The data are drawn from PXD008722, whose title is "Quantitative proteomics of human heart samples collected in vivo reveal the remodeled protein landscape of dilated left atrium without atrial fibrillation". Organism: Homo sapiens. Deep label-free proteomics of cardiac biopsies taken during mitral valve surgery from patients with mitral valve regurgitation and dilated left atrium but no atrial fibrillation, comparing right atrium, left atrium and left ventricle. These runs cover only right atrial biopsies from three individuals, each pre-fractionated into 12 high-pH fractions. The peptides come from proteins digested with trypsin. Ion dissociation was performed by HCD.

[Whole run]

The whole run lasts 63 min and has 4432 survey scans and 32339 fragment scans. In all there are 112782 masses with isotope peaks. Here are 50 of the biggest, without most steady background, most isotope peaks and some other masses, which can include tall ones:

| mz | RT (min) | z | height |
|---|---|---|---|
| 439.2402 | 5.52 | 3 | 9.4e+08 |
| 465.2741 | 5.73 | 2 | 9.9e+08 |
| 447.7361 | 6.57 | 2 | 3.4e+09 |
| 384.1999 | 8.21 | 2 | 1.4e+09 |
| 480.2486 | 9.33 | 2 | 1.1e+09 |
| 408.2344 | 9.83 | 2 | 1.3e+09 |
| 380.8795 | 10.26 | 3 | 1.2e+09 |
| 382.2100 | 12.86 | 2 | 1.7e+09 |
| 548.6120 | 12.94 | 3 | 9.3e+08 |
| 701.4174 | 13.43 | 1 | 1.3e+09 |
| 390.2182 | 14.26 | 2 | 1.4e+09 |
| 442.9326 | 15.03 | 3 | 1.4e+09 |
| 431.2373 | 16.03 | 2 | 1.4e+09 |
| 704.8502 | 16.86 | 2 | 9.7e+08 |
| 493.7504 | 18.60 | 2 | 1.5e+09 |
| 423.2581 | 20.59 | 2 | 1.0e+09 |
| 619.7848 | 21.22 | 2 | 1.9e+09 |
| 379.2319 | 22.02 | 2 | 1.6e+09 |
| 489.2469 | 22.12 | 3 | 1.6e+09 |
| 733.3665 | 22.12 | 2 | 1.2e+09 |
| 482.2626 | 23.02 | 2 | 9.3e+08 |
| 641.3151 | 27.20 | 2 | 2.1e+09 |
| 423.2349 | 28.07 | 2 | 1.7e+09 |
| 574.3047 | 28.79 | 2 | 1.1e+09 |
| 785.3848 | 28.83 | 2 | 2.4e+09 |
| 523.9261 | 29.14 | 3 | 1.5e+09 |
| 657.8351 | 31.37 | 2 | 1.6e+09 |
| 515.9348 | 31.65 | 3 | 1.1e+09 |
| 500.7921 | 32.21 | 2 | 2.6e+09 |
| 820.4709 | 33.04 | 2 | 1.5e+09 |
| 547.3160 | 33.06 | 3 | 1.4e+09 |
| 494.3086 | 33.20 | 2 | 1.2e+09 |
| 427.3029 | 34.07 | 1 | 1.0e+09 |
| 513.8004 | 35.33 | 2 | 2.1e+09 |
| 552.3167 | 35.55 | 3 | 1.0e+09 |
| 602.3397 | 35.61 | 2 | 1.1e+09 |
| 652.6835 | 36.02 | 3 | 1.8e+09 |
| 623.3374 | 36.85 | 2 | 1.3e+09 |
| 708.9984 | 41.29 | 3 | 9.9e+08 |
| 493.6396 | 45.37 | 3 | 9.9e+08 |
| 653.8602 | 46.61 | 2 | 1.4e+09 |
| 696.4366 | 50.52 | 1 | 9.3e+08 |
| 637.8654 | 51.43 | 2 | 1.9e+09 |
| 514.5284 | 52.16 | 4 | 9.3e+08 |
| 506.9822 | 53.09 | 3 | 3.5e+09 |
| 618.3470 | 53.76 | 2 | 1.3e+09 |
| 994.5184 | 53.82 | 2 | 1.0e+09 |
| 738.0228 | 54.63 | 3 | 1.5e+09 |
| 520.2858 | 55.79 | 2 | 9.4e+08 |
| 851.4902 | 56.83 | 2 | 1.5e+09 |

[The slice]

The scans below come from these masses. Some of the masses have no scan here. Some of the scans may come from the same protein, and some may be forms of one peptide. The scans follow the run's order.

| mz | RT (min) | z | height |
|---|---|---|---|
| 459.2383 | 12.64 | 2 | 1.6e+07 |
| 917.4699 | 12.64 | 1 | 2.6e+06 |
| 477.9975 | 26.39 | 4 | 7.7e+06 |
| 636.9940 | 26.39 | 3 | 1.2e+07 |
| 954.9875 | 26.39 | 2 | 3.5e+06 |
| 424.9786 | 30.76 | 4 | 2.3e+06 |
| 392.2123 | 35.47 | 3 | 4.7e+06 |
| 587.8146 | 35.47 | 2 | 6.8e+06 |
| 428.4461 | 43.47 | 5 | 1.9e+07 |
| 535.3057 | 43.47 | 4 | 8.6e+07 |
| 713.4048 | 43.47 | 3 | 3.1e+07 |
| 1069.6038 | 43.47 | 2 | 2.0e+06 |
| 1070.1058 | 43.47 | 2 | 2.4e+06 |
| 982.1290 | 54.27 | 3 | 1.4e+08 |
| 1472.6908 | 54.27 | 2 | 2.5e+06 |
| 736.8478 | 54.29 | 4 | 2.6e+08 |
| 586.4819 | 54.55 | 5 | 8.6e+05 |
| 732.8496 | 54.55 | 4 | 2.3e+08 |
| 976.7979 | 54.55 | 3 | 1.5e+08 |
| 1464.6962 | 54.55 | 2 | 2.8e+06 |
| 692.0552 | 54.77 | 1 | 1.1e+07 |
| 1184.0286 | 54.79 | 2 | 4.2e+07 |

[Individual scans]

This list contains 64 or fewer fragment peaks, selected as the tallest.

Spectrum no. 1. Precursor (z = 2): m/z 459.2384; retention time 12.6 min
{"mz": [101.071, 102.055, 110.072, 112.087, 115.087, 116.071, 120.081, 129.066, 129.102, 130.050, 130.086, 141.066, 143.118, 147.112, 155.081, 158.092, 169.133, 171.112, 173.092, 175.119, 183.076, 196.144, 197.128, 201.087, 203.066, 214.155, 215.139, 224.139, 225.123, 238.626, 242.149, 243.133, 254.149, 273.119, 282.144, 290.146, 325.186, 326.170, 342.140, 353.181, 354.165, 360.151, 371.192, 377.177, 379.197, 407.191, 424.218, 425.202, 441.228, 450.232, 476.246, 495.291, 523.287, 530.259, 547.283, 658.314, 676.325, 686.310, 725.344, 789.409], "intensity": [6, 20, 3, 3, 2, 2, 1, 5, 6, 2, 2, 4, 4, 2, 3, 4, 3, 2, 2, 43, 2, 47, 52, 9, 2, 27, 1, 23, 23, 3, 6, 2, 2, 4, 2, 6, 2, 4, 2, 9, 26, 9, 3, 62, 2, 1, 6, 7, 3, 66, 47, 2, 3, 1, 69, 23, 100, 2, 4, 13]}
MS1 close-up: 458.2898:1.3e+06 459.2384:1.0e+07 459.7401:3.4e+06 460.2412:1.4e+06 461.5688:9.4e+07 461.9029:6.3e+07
Marked peaks:
mz,ion
101.071,a1
102.055,imm E
112.087,imm R-17
143.118,AV-28 internal
158.092,y1-17
171.112,AV internal
173.092,EA-28 internal
175.119,y1
183.076,EA-18 internal
201.087,EA internal
203.066,SD internal
214.155,a2
215.139,LE-28 internal
224.139,b2-18
225.123,b2-17
238.626,y4^2+
242.149,b2
243.133,LE internal
273.119,y2-17
290.146,y2
353.181,b3-18
354.165,b3-17
360.151,y3-17
371.192,b3
377.177,y3
424.218,b4-18
425.202,b4-17
450.232,prec-18^2+
476.246,y4
523.287,b5-18
530.259,y5-17
547.283,y5
658.314,y6-18
676.325,y6
725.344,b7-18
789.409,y7
Interpretation: QLEAVSDR (prob. 0.99)
Source protein: Ubiquinone biosynthesis monooxygenase COQ6, mitochondrial (COQ6, Q9Y2Z9)

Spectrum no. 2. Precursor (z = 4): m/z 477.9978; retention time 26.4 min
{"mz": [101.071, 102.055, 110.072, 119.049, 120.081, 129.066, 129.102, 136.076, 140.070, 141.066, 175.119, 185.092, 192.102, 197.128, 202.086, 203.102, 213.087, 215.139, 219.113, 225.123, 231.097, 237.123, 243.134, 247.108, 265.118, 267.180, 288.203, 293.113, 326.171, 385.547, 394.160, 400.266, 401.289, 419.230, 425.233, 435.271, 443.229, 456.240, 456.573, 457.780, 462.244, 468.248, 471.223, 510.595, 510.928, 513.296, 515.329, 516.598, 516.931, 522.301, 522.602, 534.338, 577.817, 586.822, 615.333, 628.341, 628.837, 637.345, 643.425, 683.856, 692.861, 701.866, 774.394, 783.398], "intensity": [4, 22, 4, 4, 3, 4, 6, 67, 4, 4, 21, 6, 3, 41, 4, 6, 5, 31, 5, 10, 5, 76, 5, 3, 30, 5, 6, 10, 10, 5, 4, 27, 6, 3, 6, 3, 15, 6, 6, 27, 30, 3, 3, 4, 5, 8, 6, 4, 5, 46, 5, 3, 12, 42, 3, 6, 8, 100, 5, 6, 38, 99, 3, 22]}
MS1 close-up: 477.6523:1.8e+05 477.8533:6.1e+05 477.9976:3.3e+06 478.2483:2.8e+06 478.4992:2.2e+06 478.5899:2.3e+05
Marked peaks:
mz,ion
102.055,a1
136.076,imm Y
175.119,y1
203.102,Q(+0.98)T-28 internal
213.087,Q(+0.98)T-18 internal
215.139,a2
225.123,b2-18
231.097,Q(+0.98)T internal
237.123,TY-28 internal
243.134,b2
247.108,TY-18 internal
265.118,TY internal
267.180,y6^3+
288.203,y2
293.113,YQ(+0.98) internal
326.171,b3-18
394.160,TYQ(+0.98) internal
400.266,y6^2+
401.289,y3
425.233,y10^3+
457.780,y7^2+
468.248,y11^3+
513.296,y8-18^2+
515.329,y4
522.301,y8^2+
522.602,y12^3+
577.817,y9-18^2+
586.822,y9^2+
628.341,y10-18^2+
628.837,y10-17^2+
637.345,y10^2+
643.425,y5
692.861,y11-18^2+
701.866,y11^2+
774.394,y12-18^2+
783.398,y12^2+
Interpretation: ELTYQ(+0.98)TEEDRKNILR (prob. 0.50); else ELTYQ(+0.98)TEEDRKNLLR (prob. 0.50)
Source protein: Myosin-7 (MYH7, P12883) (or a close relative)

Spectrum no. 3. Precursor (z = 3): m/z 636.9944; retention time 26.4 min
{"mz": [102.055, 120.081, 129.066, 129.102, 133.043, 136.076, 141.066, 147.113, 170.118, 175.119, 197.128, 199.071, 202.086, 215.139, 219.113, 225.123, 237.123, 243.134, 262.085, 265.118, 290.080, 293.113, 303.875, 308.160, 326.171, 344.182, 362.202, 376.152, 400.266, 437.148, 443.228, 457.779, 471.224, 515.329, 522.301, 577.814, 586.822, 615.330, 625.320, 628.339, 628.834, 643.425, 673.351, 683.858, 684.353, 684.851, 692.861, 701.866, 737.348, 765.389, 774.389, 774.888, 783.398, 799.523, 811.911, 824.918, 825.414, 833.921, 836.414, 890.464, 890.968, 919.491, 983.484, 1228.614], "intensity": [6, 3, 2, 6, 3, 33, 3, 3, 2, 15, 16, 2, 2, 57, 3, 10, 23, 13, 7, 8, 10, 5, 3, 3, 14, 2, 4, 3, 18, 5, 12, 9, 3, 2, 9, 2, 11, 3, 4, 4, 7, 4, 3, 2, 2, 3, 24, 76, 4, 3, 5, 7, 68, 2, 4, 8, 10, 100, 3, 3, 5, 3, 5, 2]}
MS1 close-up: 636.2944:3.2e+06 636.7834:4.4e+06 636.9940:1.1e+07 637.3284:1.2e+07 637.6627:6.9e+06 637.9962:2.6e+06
Marked peaks:
mz,ion
102.055,a1
136.076,imm Y
175.119,y1
215.139,a2
225.123,b2-18
237.123,TY-28 internal
243.134,b2
265.118,TY internal
293.113,YQ(+0.98) internal
326.171,b3-18
344.182,b3
400.266,y6^2+
457.779,y7^2+
515.329,y4
522.301,y8^2+
577.814,y9-18^2+
586.822,y9^2+
628.339,y10-18^2+
628.834,y10-17^2+
643.425,y5
692.861,y11-18^2+
701.866,y11^2+
774.389,y12-18^2+
774.888,y12-17^2+
783.398,y12^2+
799.523,y6
824.918,y13-18^2+
825.414,y13-17^2+
833.921,y13^2+
890.464,y14^2+
890.968,y14^2+ iso1
Interpretation: ELTYQ(+0.98)TEEDRKNILR (prob. 0.50); else ELTYQ(+0.98)TEEDRKNLLR (prob. 0.50)
Source protein: Myosin-7 (MYH7, P12883) (or a close relative)

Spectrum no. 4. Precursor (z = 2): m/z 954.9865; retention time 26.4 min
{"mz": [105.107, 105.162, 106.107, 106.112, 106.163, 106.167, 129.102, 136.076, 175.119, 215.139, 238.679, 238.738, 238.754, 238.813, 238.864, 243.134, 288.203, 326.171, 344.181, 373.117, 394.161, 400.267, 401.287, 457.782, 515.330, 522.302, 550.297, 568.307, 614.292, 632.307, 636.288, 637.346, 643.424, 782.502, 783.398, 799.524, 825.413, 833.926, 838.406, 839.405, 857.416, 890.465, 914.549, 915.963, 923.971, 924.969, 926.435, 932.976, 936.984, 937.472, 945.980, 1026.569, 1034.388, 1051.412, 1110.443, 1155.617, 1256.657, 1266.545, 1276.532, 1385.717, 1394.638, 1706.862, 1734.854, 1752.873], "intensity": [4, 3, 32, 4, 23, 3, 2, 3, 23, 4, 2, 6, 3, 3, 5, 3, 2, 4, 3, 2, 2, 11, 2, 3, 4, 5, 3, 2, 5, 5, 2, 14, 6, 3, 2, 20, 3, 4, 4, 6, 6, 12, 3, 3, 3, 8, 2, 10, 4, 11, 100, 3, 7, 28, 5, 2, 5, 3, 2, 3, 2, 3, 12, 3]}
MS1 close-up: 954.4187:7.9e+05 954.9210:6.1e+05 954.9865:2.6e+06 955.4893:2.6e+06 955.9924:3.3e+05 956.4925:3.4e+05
Marked peaks:
mz,ion
136.076,imm Y
175.119,y1
215.139,a2
243.134,b2
288.203,y2
326.171,b3-18
344.181,b3
394.161,TYQ(+0.98) internal
401.287,y3
457.782,y7^2+
515.330,y4
522.302,y8^2+
636.288,b5
637.346,y10^2+
643.424,y5
782.502,y6-17
783.398,y12^2+
799.524,y6
825.413,y13-17^2+
833.926,y13^2+
890.465,y14^2+
914.549,y7
945.980,prec-18^2+
1026.569,y8-17
1110.443,b9
1155.617,y9-17
1256.657,y10-17
1266.545,b10
1394.638,b11
1706.862,a14
1734.854,b14
Interpretation: ELTYQ(+0.98)TEEDRKNILR (prob. 0.50); else ELTYQ(+0.98)TEEDRKNLLR (prob. 0.50)
Source protein: Myosin-7 (MYH7, P12883) (or a close relative)

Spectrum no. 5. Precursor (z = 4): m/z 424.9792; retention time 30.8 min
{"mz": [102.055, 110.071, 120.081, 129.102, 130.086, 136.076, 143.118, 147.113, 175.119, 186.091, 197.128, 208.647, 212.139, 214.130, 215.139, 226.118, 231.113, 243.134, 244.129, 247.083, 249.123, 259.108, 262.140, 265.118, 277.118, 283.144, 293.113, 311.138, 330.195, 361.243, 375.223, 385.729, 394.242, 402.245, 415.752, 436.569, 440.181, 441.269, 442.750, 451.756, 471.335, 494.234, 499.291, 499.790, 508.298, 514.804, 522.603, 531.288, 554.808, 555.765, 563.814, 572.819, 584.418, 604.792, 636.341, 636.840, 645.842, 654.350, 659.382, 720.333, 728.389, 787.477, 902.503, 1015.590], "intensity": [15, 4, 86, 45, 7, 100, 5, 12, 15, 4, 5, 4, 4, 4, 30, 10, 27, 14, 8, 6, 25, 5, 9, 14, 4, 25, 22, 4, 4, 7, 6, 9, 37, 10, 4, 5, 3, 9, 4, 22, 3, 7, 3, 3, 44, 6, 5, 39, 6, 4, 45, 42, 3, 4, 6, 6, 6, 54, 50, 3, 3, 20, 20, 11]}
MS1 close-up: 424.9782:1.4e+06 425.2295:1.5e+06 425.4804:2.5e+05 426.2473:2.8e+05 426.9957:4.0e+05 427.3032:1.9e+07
Marked peaks:
mz,ion
102.055,imm E
120.081,imm F
136.076,imm Y
175.119,y1
215.139,a2
243.134,b2
244.129,DK internal
249.123,EF-28 internal
259.108,EF-18 internal
265.118,YE-28 internal
277.118,EF internal
283.144,FY-28 internal
293.113,YE internal
311.138,FY internal
330.195,y5^2+
385.729,y6-17^2+
394.242,y6^2+
402.245,y3
436.569,y10^3+
440.181,EFY internal
442.750,y7-18^2+
451.756,y7^2+
499.291,y8-18^2+
499.790,y8-17^2+
508.298,y8^2+
531.288,y4
563.814,y9-18^2+
572.819,y9^2+
645.842,y10-17^2+
654.350,y10^2+
659.382,y5
787.477,y6
902.503,y7
1015.590,y8
Interpretation: IEFYELDKKENIR (prob. 0.99)
Source protein: Phosphomannomutase 2 (PMM2, O15305)

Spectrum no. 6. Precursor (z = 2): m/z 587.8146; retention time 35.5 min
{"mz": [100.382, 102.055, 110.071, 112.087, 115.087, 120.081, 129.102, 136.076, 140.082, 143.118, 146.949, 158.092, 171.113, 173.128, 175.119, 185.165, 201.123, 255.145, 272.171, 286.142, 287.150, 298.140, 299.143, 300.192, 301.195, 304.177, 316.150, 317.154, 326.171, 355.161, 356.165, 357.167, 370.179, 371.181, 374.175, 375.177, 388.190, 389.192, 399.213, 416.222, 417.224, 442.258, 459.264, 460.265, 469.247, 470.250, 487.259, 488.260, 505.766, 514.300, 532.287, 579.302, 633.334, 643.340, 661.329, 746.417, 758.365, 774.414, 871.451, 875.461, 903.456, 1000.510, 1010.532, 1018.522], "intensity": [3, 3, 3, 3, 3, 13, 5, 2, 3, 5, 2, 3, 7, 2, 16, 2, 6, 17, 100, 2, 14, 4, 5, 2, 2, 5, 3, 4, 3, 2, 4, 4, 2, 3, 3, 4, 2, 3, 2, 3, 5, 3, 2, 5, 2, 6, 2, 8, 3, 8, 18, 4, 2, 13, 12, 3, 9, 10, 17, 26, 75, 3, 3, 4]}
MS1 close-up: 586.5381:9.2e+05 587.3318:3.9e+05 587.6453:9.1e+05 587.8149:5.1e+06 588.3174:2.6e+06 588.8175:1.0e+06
Marked peaks:
mz,ion
102.055,imm E
112.087,imm R-17
120.081,imm F
158.092,y1-17
175.119,y1
255.145,y2-17
272.171,y2
287.150,b2-17
304.177,b2
505.766,y8-17^2+
514.300,y4
532.287,b4
579.302,prec-17^2+
633.334,a5
643.340,y5
661.329,b5
746.417,a6
758.365,y6
774.414,b6
871.451,y7
875.461,a7
903.456,b7
1000.510,b8
1010.532,y8-17
Interpretation: FRIDELEPR (prob. 0.99)
Source protein: Neutral alpha-glucosidase AB (GANAB, Q14697)

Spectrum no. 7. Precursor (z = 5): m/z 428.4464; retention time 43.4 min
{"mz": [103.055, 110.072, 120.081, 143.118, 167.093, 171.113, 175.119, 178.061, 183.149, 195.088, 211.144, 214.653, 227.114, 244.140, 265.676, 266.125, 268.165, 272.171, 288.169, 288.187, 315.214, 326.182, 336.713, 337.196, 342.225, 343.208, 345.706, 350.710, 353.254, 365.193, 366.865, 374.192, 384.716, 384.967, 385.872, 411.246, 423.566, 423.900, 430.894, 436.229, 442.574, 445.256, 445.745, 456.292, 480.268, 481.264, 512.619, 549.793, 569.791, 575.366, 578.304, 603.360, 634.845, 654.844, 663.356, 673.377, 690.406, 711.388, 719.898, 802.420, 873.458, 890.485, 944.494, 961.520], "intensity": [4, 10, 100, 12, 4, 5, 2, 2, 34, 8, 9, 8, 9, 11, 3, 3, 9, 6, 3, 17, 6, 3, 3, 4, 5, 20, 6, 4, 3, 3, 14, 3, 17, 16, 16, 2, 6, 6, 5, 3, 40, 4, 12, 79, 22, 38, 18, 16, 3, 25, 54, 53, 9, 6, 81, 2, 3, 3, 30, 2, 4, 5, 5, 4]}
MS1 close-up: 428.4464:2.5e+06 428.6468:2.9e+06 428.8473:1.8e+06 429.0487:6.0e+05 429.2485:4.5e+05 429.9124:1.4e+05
Marked peaks:
mz,ion
110.072,imm H
120.081,imm F
143.118,LG-28 internal
167.093,GH-28 internal
171.113,LG internal
175.119,y1
183.149,PL-28 internal
195.088,GH internal
211.144,PL internal
227.114,b2-17
244.140,b2
266.125,GHA internal
268.165,PLG internal
272.171,y2
315.214,a3
326.182,b3-17
343.208,b3
345.706,y5^2+
350.710,b6^2+
365.193,GLGH internal
366.865,y9^3+
385.872,y10^3+
411.246,y3-17
423.566,y11^3+
423.900,y11^3+ iso1
442.574,y12^3+
445.745,y7^2+
456.292,b4
480.268,y13^3+
481.264,y8^2+
512.619,y14^3+
549.793,y9^2+
569.791,y10-17^2+
575.366,a5
578.304,y10^2+
603.360,b5
634.845,y11^2+
654.844,y12-17^2+
663.356,y12^2+
673.377,y5-17
690.406,y5
711.388,y13-17^2+
719.898,y13^2+
802.420,y6-17
873.458,y7-17
890.485,y7
944.494,y8-17
961.520,y8
Interpretation: SRVLFPLGLGHAAEYVRPR (prob. 0.99)
Source protein: Ubiquinone biosynthesis monooxygenase COQ6, mitochondrial (COQ6, Q9Y2Z9)

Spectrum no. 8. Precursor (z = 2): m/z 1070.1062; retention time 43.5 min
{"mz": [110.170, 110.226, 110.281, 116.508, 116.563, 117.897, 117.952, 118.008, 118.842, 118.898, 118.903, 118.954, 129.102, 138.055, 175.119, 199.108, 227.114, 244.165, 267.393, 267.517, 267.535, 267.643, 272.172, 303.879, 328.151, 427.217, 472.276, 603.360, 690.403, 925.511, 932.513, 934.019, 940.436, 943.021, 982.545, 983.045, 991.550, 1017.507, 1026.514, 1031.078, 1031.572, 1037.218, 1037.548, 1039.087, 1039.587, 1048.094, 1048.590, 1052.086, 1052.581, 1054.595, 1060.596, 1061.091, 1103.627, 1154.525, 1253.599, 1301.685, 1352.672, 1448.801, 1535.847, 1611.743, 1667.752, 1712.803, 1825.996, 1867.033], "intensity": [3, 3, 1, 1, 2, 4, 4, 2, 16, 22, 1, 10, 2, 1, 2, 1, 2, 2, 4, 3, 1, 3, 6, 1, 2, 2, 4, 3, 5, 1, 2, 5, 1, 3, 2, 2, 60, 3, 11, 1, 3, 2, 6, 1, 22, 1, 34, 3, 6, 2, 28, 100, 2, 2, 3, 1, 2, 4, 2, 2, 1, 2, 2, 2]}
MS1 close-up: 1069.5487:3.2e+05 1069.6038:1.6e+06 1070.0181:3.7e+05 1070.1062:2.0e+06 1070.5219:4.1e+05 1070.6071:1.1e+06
Marked peaks:
mz,ion
175.119,y1
227.114,b2-17
272.172,y2
603.360,b5
690.403,y5
925.511,b17-17^2+
934.019,b17^2+
982.545,b18^2+
983.045,b18^2+ iso1
1060.596,prec-18^2+
1061.091,prec-17^2+
1448.801,b14
1535.847,y14
1867.033,b17
Interpretation: SRVLFPLGLGHAAEYVRPR via the M+1 peak (prob. 0.60)
Source protein: Ubiquinone biosynthesis monooxygenase COQ6, mitochondrial (COQ6, Q9Y2Z9), if the peptide is right

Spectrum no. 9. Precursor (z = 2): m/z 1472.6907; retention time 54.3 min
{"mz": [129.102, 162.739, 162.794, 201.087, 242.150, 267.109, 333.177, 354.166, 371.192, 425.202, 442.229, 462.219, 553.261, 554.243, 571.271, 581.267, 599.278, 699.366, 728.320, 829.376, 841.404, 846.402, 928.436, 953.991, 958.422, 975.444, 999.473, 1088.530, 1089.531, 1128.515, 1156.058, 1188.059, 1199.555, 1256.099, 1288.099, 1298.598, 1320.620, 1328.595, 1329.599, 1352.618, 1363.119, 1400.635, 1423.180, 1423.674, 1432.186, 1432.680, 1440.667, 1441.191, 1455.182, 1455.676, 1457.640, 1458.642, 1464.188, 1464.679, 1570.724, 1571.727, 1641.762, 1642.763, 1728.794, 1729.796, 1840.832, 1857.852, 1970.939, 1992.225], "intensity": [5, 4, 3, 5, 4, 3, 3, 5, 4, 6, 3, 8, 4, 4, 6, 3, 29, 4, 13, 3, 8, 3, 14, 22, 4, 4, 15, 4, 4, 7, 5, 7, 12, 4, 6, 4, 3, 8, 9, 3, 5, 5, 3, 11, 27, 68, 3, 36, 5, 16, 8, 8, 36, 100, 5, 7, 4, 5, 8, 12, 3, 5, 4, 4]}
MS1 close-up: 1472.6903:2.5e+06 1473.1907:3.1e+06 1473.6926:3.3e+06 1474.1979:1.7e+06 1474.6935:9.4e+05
Marked peaks:
mz,ion
129.102,y1-18
242.150,b2
333.177,y3
354.166,b3-17
371.192,b3
425.202,b4-17
442.229,b4
462.219,y4
553.261,b5-18
554.243,b5-17
571.271,b5
581.267,y5-18
599.278,y5
699.366,b6
728.320,y6
829.376,b7-17
841.404,y7
846.402,b7
928.436,y8
958.422,b8-17
975.444,b8
999.473,y9
1088.530,b9
1089.531,b9 iso1
1128.515,y10
1199.555,y11
1328.595,y12
1329.599,y12 iso1
1457.640,y13
1458.642,y13 iso1
1464.188,prec-17^2+
1464.679,prec-17^2+ iso1
1570.724,y14
1571.727,y14 iso1
1641.762,y15
1642.763,y15 iso1
1728.794,y16
1729.796,y16 iso1
Interpretation: QLEAEKM(+15.99)ELQSALEEAEASLEHEEGK (prob. 0.99)
Source protein: Myosin-7 (MYH7, P12883)

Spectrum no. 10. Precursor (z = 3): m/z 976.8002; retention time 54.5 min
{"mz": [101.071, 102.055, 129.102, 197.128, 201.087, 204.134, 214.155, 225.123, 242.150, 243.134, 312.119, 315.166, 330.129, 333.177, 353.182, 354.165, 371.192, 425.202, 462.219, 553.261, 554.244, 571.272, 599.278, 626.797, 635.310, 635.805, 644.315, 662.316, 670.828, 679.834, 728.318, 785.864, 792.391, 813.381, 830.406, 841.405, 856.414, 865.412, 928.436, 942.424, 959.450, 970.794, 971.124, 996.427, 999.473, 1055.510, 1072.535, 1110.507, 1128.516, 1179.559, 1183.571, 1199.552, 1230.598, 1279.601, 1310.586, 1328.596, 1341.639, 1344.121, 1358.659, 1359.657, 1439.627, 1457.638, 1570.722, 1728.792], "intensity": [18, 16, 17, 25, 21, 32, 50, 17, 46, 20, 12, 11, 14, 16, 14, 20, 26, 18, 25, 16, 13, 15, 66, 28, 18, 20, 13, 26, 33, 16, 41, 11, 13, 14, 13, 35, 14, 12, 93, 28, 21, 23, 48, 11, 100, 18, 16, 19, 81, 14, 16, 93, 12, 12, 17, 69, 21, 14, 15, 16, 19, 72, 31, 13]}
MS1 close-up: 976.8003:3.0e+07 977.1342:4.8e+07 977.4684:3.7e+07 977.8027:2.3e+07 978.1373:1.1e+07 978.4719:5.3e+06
Against scan 9, this peptide measures about 15.99 Da lighter. Shared peaks include that scan's y8, y9, y10, y11, y12, y13, y14 and y16. Shifted by that mass: that scan's b7 to 830.406, b8 to 959.450, b9 to 1072.535.
Marked peaks:
mz,ion
101.071,a1
102.055,imm E
129.102,y1-18
201.087,EA internal
204.134,y2
214.155,a2
225.123,b2-17
242.150,b2
243.134,LE internal
312.119,EAE-18 internal
315.166,y3-18
330.129,EAE internal
333.177,y3
353.182,b3-18
354.165,b3-17
371.192,b3
425.202,b4-17
462.219,y4
553.261,b5-18
554.244,b5-17
571.272,b5
599.278,y5
635.310,b11-18^2+
635.805,b11-17^2+
644.315,b11^2+
670.828,b12-18^2+
679.834,b12^2+
728.318,y6
785.864,y14^2+
792.391,b14-17^2+
813.381,b7-17
830.406,b7
841.405,y7
856.414,b15-18^2+
865.412,b15^2+
928.436,y8
942.424,b8-17
959.450,b8
970.794,prec-18^3+
971.124,prec-17^3+
999.473,y9
1055.510,b9-17
1072.535,b9
1110.507,y10-18
1128.516,y10
1179.559,y21^2+
1183.571,b10-17
1199.552,y11
1279.601,y23^2+
1310.586,y12-18
1328.596,y12
1341.639,b12-17
1344.121,y24^2+
1358.659,b12
1359.657,b12 iso1
1439.627,y13-18
1457.638,y13
1570.722,y14
1728.792,y16
Interpretation: QLEAEKMELQSALEEAEASLEHEEGK (prob. 0.99)
Source protein: Myosin-7 (MYH7, P12883)

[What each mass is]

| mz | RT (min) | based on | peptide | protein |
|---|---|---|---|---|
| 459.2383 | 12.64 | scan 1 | QLEAVSDR | COQ6 |
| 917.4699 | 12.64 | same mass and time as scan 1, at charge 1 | QLEAVSDR | COQ6 |
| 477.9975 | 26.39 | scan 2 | ELTYQ(+0.98)TEEDRKNILR (I or L uncertain) | MYH7 (or a close relative) |
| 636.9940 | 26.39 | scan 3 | ELTYQ(+0.98)TEEDRKNILR (I or L uncertain) | MYH7 (or a close relative) |
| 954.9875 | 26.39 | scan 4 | ELTYQ(+0.98)TEEDRKNILR (I or L uncertain) | MYH7 (or a close relative) |
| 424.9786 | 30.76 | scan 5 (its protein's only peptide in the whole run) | IEFYELDKKENIR | PMM2 (rests on one peptide) |
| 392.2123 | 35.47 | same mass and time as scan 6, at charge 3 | FRIDELEPR | GANAB |
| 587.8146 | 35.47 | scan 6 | FRIDELEPR | GANAB |
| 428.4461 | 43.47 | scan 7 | SRVLFPLGLGHAAEYVRPR | COQ6 |
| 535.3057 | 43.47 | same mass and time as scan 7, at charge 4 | SRVLFPLGLGHAAEYVRPR | COQ6 |
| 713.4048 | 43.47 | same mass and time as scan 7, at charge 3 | SRVLFPLGLGHAAEYVRPR | COQ6 |
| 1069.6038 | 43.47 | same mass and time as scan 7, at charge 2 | SRVLFPLGLGHAAEYVRPR | COQ6 |
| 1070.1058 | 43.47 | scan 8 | SRVLFPLGLGHAAEYVRPR via the M+1 peak (uncertain) | COQ6, if the peptide is right |
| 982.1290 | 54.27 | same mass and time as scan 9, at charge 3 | QLEAEKM(+15.99)ELQSALEEAEASLEHEEGK | MYH7 |
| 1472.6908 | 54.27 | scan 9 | QLEAEKM(+15.99)ELQSALEEAEASLEHEEGK | MYH7 |
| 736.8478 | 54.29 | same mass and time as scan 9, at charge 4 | QLEAEKM(+15.99)ELQSALEEAEASLEHEEGK | MYH7 |
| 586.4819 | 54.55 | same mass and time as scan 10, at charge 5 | QLEAEKMELQSALEEAEASLEHEEGK | MYH7 |
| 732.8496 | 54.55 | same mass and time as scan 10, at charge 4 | QLEAEKMELQSALEEAEASLEHEEGK | MYH7 |
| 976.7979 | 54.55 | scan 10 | QLEAEKMELQSALEEAEASLEHEEGK | MYH7 |
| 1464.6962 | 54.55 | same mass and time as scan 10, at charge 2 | QLEAEKMELQSALEEAEASLEHEEGK | MYH7 |
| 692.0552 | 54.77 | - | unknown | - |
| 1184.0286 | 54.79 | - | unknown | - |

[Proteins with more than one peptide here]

- Scans 1 and 7: 2 peptides of Ubiquinone biosynthesis monooxygenase COQ6, mitochondrial (COQ6, Q9Y2Z9). These scans cover residues 155-162 and 342-360 of its 468 residues. Scan 8 may belong here too.
- Scans 2, 3, 4, 9 and 10: 2 peptides of Myosin-7 (MYH7, P12883). These scans cover residues 1532-1557 and 1849-1863 of its 1935 residues. 1 of the peptides could also come from a close relative.